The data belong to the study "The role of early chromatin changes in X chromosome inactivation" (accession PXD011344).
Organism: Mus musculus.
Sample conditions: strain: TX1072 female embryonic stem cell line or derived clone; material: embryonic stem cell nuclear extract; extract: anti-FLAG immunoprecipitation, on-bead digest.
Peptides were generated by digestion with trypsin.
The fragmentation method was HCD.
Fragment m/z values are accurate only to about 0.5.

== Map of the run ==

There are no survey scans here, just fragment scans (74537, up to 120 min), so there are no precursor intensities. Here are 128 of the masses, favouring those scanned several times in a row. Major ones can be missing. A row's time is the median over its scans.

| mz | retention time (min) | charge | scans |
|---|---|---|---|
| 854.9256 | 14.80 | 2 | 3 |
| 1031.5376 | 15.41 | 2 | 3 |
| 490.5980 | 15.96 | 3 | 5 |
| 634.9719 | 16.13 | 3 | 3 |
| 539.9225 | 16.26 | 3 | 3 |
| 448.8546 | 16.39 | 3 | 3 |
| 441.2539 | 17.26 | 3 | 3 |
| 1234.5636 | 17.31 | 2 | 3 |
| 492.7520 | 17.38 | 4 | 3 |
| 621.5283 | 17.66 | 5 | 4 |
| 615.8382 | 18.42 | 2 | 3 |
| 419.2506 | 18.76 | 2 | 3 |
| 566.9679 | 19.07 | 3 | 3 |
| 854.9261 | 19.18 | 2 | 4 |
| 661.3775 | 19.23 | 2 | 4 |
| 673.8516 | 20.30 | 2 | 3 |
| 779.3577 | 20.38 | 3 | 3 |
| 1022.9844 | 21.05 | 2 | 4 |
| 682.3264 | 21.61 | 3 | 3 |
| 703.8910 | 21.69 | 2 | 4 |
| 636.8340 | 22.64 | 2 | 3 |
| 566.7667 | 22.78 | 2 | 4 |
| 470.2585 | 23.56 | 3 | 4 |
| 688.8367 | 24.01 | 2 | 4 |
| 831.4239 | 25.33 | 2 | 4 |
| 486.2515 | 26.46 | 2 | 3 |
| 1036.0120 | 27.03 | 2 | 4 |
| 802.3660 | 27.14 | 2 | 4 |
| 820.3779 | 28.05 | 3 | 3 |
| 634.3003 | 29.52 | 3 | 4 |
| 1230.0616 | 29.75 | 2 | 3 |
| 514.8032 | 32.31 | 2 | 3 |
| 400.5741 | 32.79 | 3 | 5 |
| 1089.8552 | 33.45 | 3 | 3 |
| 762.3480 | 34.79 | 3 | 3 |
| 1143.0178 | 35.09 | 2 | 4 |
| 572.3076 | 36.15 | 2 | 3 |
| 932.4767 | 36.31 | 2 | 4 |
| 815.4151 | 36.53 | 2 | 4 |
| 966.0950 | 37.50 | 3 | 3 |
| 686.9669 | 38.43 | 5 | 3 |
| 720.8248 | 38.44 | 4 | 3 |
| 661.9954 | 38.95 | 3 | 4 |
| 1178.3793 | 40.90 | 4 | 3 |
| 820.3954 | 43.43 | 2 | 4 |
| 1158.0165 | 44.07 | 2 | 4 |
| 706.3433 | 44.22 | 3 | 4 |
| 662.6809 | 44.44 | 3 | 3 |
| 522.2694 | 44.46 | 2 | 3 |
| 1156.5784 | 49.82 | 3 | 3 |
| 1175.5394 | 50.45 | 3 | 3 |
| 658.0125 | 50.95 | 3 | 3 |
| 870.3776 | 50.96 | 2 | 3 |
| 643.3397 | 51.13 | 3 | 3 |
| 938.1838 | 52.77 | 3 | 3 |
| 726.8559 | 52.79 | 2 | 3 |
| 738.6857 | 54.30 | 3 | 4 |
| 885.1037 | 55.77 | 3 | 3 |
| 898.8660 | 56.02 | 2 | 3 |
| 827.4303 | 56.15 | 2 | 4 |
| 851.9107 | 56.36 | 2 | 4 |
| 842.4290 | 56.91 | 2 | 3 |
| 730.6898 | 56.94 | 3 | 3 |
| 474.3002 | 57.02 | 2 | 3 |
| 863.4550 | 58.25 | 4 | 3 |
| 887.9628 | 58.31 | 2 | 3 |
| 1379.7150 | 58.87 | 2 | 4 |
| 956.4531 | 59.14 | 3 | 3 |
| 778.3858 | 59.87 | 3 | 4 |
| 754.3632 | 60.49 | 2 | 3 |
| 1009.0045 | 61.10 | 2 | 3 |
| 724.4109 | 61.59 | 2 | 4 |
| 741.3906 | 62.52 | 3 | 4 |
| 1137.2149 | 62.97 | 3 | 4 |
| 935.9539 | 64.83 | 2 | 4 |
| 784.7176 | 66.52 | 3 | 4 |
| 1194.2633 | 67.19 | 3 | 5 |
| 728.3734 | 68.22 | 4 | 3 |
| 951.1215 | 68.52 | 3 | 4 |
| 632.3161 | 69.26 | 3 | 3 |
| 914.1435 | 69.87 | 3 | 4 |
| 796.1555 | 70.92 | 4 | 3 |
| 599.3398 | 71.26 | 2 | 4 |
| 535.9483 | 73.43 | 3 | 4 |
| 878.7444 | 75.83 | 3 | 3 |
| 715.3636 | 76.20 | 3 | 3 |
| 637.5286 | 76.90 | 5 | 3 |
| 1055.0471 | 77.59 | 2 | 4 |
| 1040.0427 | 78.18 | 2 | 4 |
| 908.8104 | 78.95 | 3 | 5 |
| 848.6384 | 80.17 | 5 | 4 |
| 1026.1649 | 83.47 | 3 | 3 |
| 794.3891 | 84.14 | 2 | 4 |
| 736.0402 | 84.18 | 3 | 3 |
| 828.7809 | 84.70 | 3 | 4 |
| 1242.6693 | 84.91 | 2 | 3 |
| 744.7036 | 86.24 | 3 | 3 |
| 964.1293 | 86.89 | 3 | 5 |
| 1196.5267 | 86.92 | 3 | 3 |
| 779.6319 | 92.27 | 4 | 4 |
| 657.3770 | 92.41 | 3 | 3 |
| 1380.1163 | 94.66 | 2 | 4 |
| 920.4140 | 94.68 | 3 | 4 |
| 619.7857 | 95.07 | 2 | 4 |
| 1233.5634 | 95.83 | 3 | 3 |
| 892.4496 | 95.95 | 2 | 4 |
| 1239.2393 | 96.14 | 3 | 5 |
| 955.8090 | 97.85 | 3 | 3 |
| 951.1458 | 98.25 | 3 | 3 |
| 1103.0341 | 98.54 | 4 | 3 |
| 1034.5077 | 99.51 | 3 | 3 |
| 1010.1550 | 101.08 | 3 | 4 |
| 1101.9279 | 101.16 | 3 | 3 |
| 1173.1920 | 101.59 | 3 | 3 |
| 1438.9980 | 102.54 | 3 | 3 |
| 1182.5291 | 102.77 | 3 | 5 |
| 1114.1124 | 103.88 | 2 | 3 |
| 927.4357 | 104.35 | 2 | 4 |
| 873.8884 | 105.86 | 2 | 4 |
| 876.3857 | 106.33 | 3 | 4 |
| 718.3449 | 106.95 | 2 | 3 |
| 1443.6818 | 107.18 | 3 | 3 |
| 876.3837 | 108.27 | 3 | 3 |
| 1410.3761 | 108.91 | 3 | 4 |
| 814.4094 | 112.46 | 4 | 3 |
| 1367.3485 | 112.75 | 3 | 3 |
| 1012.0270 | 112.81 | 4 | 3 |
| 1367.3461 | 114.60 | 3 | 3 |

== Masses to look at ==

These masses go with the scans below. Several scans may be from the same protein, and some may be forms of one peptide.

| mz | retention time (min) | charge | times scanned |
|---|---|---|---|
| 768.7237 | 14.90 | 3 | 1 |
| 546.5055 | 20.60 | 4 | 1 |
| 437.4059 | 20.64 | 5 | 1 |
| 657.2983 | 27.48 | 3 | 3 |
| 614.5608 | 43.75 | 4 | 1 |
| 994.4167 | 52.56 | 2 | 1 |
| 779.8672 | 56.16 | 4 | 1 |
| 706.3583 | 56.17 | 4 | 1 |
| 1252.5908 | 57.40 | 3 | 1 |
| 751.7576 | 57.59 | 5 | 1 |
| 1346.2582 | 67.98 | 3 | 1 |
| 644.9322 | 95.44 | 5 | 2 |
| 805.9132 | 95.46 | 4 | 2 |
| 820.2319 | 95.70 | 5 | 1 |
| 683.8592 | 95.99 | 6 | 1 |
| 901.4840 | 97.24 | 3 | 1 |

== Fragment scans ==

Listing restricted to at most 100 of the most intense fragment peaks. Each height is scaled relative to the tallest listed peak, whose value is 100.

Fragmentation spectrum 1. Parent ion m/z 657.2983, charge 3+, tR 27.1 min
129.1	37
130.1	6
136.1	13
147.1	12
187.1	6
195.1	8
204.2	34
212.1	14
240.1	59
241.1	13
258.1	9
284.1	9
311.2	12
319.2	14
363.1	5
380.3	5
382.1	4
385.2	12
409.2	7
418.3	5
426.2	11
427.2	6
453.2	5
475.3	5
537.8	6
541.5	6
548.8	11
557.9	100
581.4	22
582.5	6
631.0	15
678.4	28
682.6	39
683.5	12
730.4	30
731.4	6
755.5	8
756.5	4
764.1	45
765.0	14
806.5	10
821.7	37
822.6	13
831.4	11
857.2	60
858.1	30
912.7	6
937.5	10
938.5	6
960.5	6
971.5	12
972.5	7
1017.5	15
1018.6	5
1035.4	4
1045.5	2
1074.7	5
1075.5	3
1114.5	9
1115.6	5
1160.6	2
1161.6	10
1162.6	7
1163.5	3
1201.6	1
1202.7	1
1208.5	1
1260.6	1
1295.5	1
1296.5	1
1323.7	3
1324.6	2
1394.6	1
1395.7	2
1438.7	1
ID: EQADYCVSHMKPYVDGK
Confidence: 0.99
Marked peaks:
857.2: y15^2
240.1: b2-H2O
764.1: y13^2
682.6: y12^2
129.1: y1-H2O
821.7: y14^2
204.2: y2
678.4: y6
581.4: y5 or y10^2
631.0: y11^2
319.2: y3
136.1: imm. Y
147.1: y1
311.2: b3-H2O
426.2: b4-H2O
937.5: y8
806.5: y7
1161.6: y10
258.1: b2
1162.6: y10 13C
537.8: y9^2
938.5: y8 13C
187.1: y2-NH3
418.3: y4
1074.7: y9
1075.5: y9 13C
1260.6: y11

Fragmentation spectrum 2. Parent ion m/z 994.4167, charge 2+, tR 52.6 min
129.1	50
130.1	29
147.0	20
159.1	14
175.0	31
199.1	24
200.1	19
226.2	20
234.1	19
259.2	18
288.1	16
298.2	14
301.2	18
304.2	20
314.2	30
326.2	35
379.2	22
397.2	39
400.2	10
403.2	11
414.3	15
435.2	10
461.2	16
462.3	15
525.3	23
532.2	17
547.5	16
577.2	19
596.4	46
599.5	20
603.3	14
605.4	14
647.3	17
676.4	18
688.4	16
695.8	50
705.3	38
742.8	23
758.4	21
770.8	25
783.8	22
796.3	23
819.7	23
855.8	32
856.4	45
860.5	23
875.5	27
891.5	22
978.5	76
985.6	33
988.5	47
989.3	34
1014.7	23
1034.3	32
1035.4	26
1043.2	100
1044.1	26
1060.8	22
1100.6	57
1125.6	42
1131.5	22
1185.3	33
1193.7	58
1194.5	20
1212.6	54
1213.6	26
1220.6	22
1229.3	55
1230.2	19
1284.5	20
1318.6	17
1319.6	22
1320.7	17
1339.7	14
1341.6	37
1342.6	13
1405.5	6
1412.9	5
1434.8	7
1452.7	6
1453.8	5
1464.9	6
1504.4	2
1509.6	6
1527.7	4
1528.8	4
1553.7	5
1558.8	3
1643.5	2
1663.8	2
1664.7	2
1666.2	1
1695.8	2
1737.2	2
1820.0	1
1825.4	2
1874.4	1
ID: DSEEGEESFSSVQDDLSK
Confidence: 0.99
Marked peaks:
978.5: y9
1212.6: y11
129.1: y1-H2O
1125.6: y10
705.3: y6
1341.6: y12
985.6: prec-H2O^2
175.0: a2
314.2: b3-H2O
1213.6: y11 13C
891.5: y8
758.4: b7-H2O
147.0: y1
304.2: a3
234.1: y2
577.2: y5
647.3: b6
688.4: y6-NH3
461.2: b4
462.3: y4
1342.6: y12 13C
1452.7: y13-H2O
1453.8: y13-H2O 13C
1528.8: y14 13C
1527.7: y14

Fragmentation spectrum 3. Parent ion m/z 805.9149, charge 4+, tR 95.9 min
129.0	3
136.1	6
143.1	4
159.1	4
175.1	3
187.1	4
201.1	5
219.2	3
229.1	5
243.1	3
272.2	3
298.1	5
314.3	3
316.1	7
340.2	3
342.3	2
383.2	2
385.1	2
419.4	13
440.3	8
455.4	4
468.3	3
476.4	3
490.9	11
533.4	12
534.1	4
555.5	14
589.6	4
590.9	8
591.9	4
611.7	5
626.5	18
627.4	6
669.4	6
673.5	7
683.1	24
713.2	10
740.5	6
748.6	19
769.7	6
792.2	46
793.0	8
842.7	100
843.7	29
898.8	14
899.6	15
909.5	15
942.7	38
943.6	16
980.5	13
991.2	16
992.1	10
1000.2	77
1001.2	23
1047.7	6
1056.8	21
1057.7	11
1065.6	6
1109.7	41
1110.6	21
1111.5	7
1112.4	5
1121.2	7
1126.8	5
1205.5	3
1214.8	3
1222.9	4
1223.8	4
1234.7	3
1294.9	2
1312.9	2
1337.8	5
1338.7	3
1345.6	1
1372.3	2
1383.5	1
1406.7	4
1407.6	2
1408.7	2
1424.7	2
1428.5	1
ID: GIIRPGSLDAEIDSLTSMLADLDGGRSHAPR
Confidence: 0.99
Marked peaks:
842.7: y16^2
1000.2: y19^2
792.2: y15^2
1109.7: b11
942.7: y18^2
683.1: y13^2
1110.6: b11 13C
1056.8: y20^2
748.6: y14^2
626.5: y12^2
991.2: y19-H2O^2
909.5: b9
898.8: y17^2
555.5: b11^2
419.4: y8^2
980.5: b10
533.4: y10^2
490.9: b10^2
713.2: b14^2
590.9: y11^2
440.3: b4
1121.2: y21^2
769.7: b15^2
1065.6: y10
669.4: b13^2
1337.8: b13
1406.7: b14-H2O
455.4: b9^2
1222.9: b12
143.1: a2
175.1: y1
272.2: y2
1338.7: b13 13C
1407.6: b14-H2O 13C
1424.7: b14

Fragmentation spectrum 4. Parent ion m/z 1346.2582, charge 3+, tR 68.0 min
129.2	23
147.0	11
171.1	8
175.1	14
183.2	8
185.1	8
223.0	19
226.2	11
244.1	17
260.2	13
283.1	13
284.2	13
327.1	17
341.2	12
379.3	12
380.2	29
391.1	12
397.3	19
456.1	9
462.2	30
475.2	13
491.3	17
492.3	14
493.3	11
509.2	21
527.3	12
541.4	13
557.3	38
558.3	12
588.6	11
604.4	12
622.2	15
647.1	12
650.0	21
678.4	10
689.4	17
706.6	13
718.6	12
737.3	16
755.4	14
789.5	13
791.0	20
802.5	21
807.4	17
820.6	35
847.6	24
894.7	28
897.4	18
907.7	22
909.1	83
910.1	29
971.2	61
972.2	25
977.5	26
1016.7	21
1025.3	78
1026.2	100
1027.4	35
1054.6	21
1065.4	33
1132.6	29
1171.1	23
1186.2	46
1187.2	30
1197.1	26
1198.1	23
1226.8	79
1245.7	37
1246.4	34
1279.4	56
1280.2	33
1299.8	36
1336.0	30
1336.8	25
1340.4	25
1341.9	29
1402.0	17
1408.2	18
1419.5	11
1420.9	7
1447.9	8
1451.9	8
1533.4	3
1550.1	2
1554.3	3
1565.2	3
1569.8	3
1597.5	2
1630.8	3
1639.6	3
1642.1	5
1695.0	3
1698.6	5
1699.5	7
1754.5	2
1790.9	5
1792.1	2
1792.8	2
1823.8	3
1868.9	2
ID: LSTGPALDSEYSEEFQEDDTQSEKEQDAVETDAMIK with an M+1 precursor
Confidence: 0.70
Other candidates: LSTGPALDSEYSEEFQEDDTQSEKEQ[+0.9840]DAVETDAMIK [0.10]; none of these [0.20]
A deamidated peptide is hard to tell from a heavier isotope of the unmodified one.
Marked peaks, taking the likeliest candidate:
1226.8: y32^3
971.2: b10
1279.4: y22^2 or y34^3
1245.7: y33^3
1065.4: y27^3
462.2: y4
977.5: y9
972.2: b10 13C
509.2: b6-H2O
1408.2: y24^2
807.4: y7
737.3: b8-H2O
622.2: b7-H2O
755.4: b8
284.2: b3-H2O
260.2: y2
341.2: b4-H2O
527.3: b6
718.6: y19^3
391.1: y3
147.0: y1
678.4: y6
456.1: b5
1451.9: y25^2
183.2: b2-H2O
1790.9: y31^2
1698.6: y29^2
1533.4: y26^2
1754.5: b16
1597.5: y27^2

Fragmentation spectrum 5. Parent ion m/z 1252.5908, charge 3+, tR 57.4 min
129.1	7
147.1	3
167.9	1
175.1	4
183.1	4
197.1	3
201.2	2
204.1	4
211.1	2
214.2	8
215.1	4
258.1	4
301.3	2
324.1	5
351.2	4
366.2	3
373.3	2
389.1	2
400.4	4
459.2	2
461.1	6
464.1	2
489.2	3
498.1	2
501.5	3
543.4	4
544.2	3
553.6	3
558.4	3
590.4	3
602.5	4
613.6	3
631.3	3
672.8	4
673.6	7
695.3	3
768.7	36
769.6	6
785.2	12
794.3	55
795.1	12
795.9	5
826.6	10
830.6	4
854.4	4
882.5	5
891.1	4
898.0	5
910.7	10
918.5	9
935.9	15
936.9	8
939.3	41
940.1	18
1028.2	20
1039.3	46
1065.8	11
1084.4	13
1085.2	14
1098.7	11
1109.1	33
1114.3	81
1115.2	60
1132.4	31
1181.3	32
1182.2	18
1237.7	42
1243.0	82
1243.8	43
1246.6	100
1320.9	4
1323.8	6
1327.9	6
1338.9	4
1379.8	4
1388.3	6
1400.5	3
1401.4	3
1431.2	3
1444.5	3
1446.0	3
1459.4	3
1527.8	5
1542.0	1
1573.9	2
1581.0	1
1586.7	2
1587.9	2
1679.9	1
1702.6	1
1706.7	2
ID: VNFCPLPPEHCYQPPGVPEDRGPTWVGSHGTPQR with an M+1 precursor
Confidence: 0.45
Other candidates: VNFCPLPPEHCYQ[+0.9840]PPGVPEDRGPTWVGSHGTPQR [0.15]; VNFCPLPPEHCYQPPGVPEDR[+0.9840]GPTWVGSHGTPQR [0.05]; none of these [0.35]
Marked peaks, taking the likeliest candidate:
1246.6: prec-H2O^3
1114.3: y21^2
1237.7: b11
939.3: y17^2
768.7: y14^2
1181.3: y32^3
1132.4: y31^3
1028.2: y28^3
1065.8: y20^2 or y29^3
214.2: b2
175.1: y1
400.4: y3
695.3: y6
1444.5: y26^2
558.4: y5
197.1: b2-NH3
544.2: b5-NH3
464.1: b4

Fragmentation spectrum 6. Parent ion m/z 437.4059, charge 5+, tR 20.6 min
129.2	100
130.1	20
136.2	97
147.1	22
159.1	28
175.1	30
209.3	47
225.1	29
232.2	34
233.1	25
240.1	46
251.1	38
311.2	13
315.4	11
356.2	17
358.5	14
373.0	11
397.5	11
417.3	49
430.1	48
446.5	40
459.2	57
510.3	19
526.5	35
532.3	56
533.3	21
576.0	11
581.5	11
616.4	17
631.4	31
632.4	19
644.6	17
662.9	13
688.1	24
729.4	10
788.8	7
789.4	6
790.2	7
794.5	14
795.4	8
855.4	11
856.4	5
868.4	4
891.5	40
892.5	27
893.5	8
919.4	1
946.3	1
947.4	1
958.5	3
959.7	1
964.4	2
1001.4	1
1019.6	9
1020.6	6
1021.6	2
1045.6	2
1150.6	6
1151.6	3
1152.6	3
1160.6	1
Against scan 1, the neutral mass is about 213.12 Da heavier. Shifted by that mass: that scan's y2 to 417.3 (y4 here), y3 to 532.3 (y5 here), y4 to 631.4 (y6 here), y6 to 891.5 (y8 here), y7 to 1019.6 (y9 here).
ID: EQADYCVSHMKPYVDGKGR
Confidence: 0.99
Marked peaks:
136.2: imm. Y
459.2: y12^3
532.3: y5
417.3: y4
430.1: y11^3
209.3: y4^2
240.1: b2-H2O
446.5: y8^2
891.5: y8
526.5: y14^3
232.2: y2
631.4: y6
175.1: y1
892.5: y8 13C
688.1: y12^2
533.3: y5 13C
510.3: y9^2
644.6: y11^2
794.5: y7
311.2: b3-H2O
576.0: y10^2
1019.6: y9
795.4: y7 13C
788.8: y14^2
1020.6: y9 13C
1150.6: y10
868.4: a8
1151.6: y10 13C

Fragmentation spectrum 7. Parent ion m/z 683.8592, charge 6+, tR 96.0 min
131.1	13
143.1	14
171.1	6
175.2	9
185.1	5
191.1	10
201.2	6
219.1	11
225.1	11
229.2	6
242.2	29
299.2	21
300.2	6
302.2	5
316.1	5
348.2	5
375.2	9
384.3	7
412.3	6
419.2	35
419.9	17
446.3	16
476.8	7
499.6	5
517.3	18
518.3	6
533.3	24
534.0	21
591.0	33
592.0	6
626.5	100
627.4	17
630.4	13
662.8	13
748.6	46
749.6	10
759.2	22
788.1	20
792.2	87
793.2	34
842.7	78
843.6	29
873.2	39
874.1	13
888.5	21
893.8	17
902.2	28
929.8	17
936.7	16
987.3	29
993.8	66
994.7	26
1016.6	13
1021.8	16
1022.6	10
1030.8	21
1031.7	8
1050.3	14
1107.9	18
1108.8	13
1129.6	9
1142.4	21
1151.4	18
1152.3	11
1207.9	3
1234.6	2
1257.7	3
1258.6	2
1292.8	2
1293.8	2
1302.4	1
ID: LQGLPPDRGIIRPGSLDAEIDSLTSMLADLDGGRSHAPR with an M+1 precursor
Confidence: 0.35
Other candidates: none of these [0.65]
Marked peaks:
626.5: y12^2
792.2: y15^2
842.7: y16^2
993.8: b19^2
748.6: y14^2
419.2: y8^2
591.0: y11^2
242.2: b2
533.3: y10^2
299.2: b3
1107.9: b21^2
1151.4: b22^2
893.8: b17^2
1050.3: b20^2
662.8: b19^3
225.1: b2-NH3
175.2: y1
384.3: a4
476.8: y9^2
412.3: b4
1207.9: b23^2
1292.8: b25-H2O^2
1234.6: y12-NH3

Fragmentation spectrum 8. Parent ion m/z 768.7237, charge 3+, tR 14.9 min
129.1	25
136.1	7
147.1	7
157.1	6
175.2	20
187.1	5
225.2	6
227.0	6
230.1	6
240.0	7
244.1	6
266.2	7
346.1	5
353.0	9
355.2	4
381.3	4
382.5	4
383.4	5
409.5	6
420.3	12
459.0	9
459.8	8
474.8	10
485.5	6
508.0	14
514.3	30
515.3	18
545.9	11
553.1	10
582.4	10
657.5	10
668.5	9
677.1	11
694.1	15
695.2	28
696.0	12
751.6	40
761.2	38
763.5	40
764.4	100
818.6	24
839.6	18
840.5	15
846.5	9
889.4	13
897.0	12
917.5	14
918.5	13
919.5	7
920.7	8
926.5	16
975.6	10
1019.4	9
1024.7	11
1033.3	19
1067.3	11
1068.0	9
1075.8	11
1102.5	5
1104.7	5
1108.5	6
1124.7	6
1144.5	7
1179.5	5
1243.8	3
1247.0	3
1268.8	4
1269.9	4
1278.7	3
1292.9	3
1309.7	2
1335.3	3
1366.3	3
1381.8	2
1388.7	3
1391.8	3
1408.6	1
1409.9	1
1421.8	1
ID: SHREPGPGVPEGPSGVHIPAGGGR
Confidence: 0.99
Marked peaks:
764.4: y8
514.3: y6
175.2: y1
839.6: b17^2
917.5: b9
508.0: b10^2
553.1: y12^2
846.5: y9-NH3
920.7: y10
157.1: y1-H2O
225.2: b2
346.1: y4
1104.7: y12

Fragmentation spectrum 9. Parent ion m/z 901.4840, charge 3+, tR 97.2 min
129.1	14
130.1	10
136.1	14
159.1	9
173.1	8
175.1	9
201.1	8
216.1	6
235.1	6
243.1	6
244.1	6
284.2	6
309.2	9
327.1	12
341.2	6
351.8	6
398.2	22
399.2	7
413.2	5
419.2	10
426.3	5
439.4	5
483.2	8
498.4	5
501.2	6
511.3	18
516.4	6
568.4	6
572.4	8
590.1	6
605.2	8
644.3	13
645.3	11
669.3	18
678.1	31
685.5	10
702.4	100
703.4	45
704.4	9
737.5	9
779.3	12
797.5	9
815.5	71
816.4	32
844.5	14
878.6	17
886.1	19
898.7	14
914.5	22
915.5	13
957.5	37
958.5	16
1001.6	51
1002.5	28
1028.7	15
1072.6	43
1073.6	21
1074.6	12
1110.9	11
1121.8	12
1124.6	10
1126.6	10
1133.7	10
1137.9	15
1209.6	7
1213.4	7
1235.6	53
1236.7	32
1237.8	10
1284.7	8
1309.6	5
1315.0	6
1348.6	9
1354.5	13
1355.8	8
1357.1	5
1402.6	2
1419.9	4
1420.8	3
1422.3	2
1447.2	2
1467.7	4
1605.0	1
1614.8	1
ID: SKQNWSLLPTQAIYASVLPGELMR
Confidence: 0.99
Marked peaks:
702.4: y6
815.5: y7
1235.6: y11
1001.6: y9
703.4: y6 13C
1072.6: y10
957.5: b8
1236.7: y11 13C
816.4: y7 13C
678.1: b12^2
1002.5: y9 13C
914.5: y8
1073.6: y10 13C
886.1: b16-H2O^2
958.5: b8 13C
136.1: imm. Y
844.5: b7
915.5: y8 13C
644.3: b5
327.1: b3-NH3
419.2: y3
1133.7: b21-H2O^2
175.1: y1
797.5: y7-H2O
159.1: imm. W
605.2: y5
173.1: b3^2
216.1: b2
351.8: y6^2
501.2: y9^2
1467.7: b13
1419.9: y13
1420.8: y13 13C

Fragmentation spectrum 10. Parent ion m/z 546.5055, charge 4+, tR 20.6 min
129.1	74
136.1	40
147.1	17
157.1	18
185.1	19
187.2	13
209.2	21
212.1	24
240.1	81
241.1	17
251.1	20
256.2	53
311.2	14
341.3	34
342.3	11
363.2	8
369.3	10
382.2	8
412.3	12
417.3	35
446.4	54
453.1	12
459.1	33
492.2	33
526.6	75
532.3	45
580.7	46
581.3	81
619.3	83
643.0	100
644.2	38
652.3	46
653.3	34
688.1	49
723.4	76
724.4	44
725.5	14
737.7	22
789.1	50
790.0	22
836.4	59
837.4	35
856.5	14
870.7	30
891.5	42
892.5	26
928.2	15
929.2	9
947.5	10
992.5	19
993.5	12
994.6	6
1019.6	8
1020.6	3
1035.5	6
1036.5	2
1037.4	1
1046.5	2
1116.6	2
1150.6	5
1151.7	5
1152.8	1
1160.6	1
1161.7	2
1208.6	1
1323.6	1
Same neutral mass as scan 6, in a different charge state and at about the same time. Shared peaks include that scan's y8, y8^2, y9, y10, y12^2, y12^3, y14^2 and y14^3.
ID: EQADYCVSHMKPYVDGKGR
Confidence: 0.99
Marked peaks:
643.0: y17^3
619.3: y16^3
240.1: b2-H2O
526.6: y14^3
446.4: y8^2
789.1: y14^2
688.1: y12^2
580.7: y15^3
532.3: y5
891.5: y8
136.1: imm. Y
417.3: y4
492.2: y13^3
459.1: y12^3
870.7: y15^2
892.5: y8 13C
737.7: y13^2
209.2: y4^2
157.1: y1-H2O
928.2: y16^2
311.2: b3-H2O
1019.6: y9
1150.6: y10
1020.6: y9 13C

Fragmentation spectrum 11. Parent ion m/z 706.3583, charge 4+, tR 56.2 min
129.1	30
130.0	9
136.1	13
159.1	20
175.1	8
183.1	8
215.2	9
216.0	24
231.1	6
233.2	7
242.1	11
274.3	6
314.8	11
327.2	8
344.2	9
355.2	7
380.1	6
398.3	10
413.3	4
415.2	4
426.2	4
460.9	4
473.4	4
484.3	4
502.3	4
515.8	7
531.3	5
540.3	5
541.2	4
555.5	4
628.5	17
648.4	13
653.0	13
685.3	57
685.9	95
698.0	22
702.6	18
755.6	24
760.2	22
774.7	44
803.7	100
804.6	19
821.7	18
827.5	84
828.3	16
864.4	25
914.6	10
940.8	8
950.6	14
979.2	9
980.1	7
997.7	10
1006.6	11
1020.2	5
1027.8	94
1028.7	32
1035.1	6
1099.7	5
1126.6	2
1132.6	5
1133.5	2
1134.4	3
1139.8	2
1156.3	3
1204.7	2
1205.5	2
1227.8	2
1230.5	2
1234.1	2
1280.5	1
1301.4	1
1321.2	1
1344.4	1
ID: GASQASGPLPGPHFPLTGRGEVWGAGYR
Confidence: 0.98
Marked peaks:
803.7: y23^3
1027.8: y19^2
827.5: y24^3
685.3: y19^3
774.7: y22^3
129.1: b2
755.6: y21^3
216.0: b3
760.2: y14^2
159.1: imm. W
950.6: y17^2
136.1: imm. Y
653.0: b14^2
398.3: b5-NH3
344.2: b4
979.2: y18^2
327.2: b4-NH3
175.1: y1
355.2: y6^2
531.3: a7
484.3: b6-H2O
502.3: b6
415.2: b5

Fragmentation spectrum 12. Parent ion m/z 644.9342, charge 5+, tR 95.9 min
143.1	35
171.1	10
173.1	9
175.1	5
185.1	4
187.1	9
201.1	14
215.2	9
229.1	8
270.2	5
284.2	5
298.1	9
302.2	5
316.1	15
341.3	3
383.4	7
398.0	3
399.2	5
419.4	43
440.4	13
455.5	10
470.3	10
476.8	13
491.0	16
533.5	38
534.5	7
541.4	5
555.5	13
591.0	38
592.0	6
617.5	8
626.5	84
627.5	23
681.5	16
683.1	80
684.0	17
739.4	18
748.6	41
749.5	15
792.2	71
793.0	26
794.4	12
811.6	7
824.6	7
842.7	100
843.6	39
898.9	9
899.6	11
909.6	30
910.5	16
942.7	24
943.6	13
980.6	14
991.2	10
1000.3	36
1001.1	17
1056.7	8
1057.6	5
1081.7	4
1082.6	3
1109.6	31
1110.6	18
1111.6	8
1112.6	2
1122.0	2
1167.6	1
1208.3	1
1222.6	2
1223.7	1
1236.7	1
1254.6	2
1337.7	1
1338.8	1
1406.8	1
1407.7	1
The same neutral mass as scan 3, in a different charge state and at about the same time. Recurring here: scan 3's y13^2, y14^2, y15^2, y16^2, y17^2, y18^2, y19^2 and y20^2.
ID: GIIRPGSLDAEIDSLTSMLADLDGGRSHAPR
Confidence: 0.99
Marked peaks:
842.7: y16^2
626.5: y12^2
683.1: y13^2
792.2: y15^2
419.4: y8^2
748.6: y14^2
591.0: y11^2
533.5: y10^2
1000.3: y19^2
143.1: a2
1109.6: b11
909.6: b9
942.7: y18^2
1110.6: b11 13C
910.5: b9 13C
681.5: b7
491.0: b10^2
980.6: b10
440.4: b4
555.5: b11^2
476.8: y9^2
794.4: b8
991.2: y19-H2O^2
171.1: b2
455.5: b9^2
898.9: y17^2
298.1: b6^2
1056.7: y20^2
175.1: y1
1081.7: a11
398.0: b8^2
341.3: b7^2
1222.6: b12
1223.7: b12 13C
1337.7: b13
1338.8: b13 13C

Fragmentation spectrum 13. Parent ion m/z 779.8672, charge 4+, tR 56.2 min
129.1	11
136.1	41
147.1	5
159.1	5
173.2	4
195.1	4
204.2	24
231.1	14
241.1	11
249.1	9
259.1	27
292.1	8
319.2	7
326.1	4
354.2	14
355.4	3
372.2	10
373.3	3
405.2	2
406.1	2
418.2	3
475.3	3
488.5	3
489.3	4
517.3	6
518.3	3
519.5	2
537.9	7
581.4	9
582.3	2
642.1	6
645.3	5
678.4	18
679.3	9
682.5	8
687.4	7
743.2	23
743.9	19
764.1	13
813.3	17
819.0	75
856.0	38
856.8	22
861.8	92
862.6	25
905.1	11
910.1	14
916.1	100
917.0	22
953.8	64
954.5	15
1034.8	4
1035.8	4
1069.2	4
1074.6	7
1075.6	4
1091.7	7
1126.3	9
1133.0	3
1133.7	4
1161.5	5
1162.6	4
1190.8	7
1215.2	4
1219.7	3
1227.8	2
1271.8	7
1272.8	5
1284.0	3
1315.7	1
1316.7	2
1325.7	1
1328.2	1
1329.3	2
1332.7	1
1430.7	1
Relative to scan 1, this peptide measures about 1146.57 Da heavier. The peaks in common include scan 1's y2, y3, y4, y6, y9, y9^2, y12^2 and y13^2.
ID: EELYQNLTREQADYCVSHMKPYVDGK
Confidence: 0.99
Marked peaks:
916.1: y23^3
861.8: y22^3
819.0: y21^3
953.8: y24^3
136.1: imm. Y
259.1: b2
204.2: y2
743.2: y19^3
678.4: y6
231.1: a2
354.2: b3-H2O
910.1: y23-H2O^3 or y23-NH3^3
764.1: y13^2
129.1: y1-H2O
241.1: b2-H2O
372.2: b3
679.3: y6 13C
581.4: y5
682.5: y12^2
319.2: y3
1074.6: y9
537.9: y9^2
517.3: b4-H2O
147.1: y1
645.3: b5-H2O
1075.6: y9 13C
418.2: y4
355.4: b3-H2O 13C
373.3: b3 13C
582.3: y5 13C
1227.8: y21^2

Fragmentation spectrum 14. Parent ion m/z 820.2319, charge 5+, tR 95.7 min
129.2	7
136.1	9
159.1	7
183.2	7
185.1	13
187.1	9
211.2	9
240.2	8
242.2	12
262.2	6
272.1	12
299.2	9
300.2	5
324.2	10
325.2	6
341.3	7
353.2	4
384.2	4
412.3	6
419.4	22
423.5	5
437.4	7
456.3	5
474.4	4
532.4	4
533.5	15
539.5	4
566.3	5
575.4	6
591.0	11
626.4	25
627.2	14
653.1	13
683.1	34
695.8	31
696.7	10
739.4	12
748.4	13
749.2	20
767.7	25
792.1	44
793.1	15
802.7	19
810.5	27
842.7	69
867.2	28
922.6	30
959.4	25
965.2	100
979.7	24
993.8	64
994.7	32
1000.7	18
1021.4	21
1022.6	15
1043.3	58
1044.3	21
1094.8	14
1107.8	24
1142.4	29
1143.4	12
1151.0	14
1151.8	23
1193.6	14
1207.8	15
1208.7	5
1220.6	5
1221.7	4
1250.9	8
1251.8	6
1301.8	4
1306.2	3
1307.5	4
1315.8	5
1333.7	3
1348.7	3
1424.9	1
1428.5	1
Against scan 12, the neutral mass is about 876.49 Da heavier. Shared peaks include that scan's y8^2, y10^2, y11^2, y12^2, y13^2, y15^2 and y16^2. Shifted by that mass, divided by the ion's charge: scan 12's b11^2 to 993.8 (b19^2 here).
ID: LQGLPPDRGIIRPGSLDAEIDSLTSMLADLDGGRSHAPR
Confidence: 0.90
Marked peaks:
842.7: y16^2
993.8: b19^2
792.1: y15^2
683.1: y13^2
626.4: y12^2
1107.8: b21^2
419.4: y8^2
533.5: y10^2
1207.8: b23^2
1151.0: b22^2
272.1: y2
242.2: b2
591.0: y11^2
299.2: b3
412.3: b4
1301.8: b25^2
384.2: a4
1333.7: y26-H2O^2

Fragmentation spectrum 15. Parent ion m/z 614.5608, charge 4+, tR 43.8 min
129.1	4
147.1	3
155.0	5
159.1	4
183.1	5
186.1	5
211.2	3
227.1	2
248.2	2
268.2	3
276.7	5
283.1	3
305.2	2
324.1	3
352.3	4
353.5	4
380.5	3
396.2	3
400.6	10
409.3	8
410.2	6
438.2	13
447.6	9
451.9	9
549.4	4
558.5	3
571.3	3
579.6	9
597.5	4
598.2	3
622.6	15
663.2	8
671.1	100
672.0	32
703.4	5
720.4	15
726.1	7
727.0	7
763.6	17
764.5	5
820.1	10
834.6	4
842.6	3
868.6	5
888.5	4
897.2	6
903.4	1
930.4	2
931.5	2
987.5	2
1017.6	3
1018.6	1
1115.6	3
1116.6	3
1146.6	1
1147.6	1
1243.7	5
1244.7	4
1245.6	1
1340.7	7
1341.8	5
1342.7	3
ID: GGGHEPQGPLGQPPEEELERLTK
Confidence: 0.99
Marked peaks:
671.1: y11^2
763.6: y13^2
622.6: y10^2
438.2: b5
820.1: y14^2
447.6: y11^3
579.6: y15^3
409.3: b9^2
663.2: b7
1340.7: y11
868.6: y15^2
1243.7: y10
703.4: b8-NH3
1341.8: y11 13C
129.1: y1-H2O
888.5: y7
1244.7: y10 13C
558.5: b12^2
268.2: b6^2
147.1: y1
1115.6: b12
1017.6: y8
987.5: b11
930.4: b10
248.2: y2
1146.6: y9
1147.6: y9 13C
1018.6: y8 13C

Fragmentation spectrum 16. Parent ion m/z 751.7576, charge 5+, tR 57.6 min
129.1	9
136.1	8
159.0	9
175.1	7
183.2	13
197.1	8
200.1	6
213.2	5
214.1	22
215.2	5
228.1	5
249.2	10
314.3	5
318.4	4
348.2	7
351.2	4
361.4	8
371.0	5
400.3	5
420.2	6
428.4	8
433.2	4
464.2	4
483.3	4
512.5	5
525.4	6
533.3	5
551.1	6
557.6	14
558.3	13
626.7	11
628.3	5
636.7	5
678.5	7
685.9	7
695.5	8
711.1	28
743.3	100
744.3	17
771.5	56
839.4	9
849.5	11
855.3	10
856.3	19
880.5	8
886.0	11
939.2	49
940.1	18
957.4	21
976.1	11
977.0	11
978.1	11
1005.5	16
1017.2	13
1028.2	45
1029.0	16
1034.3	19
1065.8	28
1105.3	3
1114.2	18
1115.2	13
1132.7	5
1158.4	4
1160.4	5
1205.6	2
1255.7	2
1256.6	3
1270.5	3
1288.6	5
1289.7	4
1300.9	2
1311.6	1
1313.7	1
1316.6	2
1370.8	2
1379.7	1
ID: VNFCPLPPEHCYQPPGVPEDRGPTWVGSHGTPQR
Confidence: 0.99
Marked peaks:
743.3: y21^3
771.5: b7
939.2: y17^2
1028.2: y28^3
1065.8: y20^2 or y29^3
711.1: y20^3
214.1: b2
1114.2: y21^2
1017.2: y19^2
558.3: y5
626.7: y17^3
159.0: imm. W
839.4: y8
136.1: imm. Y
197.1: b2-NH3
695.5: y6
348.2: y6^2
175.1: y1
420.2: y8^2
400.3: y3
533.3: a5
464.2: b4
483.3: y4-H2O
1256.6: b23-H2O^2
1379.7: y13

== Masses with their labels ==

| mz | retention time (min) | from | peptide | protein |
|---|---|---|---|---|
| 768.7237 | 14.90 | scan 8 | SHREPGPGVPEGPSGVHIPAGGGR | Trip6 |
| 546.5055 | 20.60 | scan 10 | EQADYCVSHMKPYVDGKGR | Sptan1 |
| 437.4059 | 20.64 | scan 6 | EQADYCVSHMKPYVDGKGR | Sptan1 |
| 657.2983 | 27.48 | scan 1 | EQADYCVSHMKPYVDGK | Sptan1 |
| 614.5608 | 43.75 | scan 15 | GGGHEPQGPLGQPPEEELERLTK | Trip6 |
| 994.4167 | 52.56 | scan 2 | DSEEGEESFSSVQDDLSK | Rfc1 |
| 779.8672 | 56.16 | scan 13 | EELYQNLTREQADYCVSHMKPYVDGK | Sptan1 |
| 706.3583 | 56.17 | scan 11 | GASQASGPLPGPHFPLTGRGEVWGAGYR | Trip6 |
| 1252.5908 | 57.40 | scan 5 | VNFCPLPPEHCYQPPGVPEDRGPTWVGSHGTPQR with an M+1 precursor (only a guess) | Trip6, if the peptide is right |
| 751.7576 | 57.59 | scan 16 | VNFCPLPPEHCYQPPGVPEDRGPTWVGSHGTPQR | Trip6 |
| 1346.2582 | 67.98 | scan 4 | LSTGPALDSEYSEEFQEDDTQSEKEQDAVETDAMIK with an M+1 precursor (uncertain) | Rfc1, if the peptide is right |
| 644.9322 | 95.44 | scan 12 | GIIRPGSLDAEIDSLTSMLADLDGGRSHAPR | Trip6 |
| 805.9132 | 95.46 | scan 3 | GIIRPGSLDAEIDSLTSMLADLDGGRSHAPR | Trip6 |
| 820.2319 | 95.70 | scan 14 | LQGLPPDRGIIRPGSLDAEIDSLTSMLADLDGGRSHAPR | Trip6 |
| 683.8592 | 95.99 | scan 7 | LQGLPPDRGIIRPGSLDAEIDSLTSMLADLDGGRSHAPR with an M+1 precursor (only a guess) | Trip6, if the peptide is right |
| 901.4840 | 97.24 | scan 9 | SKQNWSLLPTQAIYASVLPGELMR | Rfc1 |

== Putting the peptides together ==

- Scans 1, 6, 10 and 13: 3 peptides of Spectrin alpha chain, non-erythrocytic 1 (Sptan1, P16546). These scans cover residues 2427-2454 of its 2472 residues.
- Scans 2 and 9: 2 peptides of Replication factor C subunit 1 (Rfc1, P35601). These scans cover residues 243-260 and 911-934 of its 1131 residues. Scan 4 may belong here too.
- Scans 3, 8, 11, 12, 14, 15 and 16: 6 peptides of Thyroid receptor-interacting protein 6 (Trip6, Q9Z1Y4). These scans cover residues 44-116 and 191-265 of its 480 residues. Scans 5 and 7 may belong here too.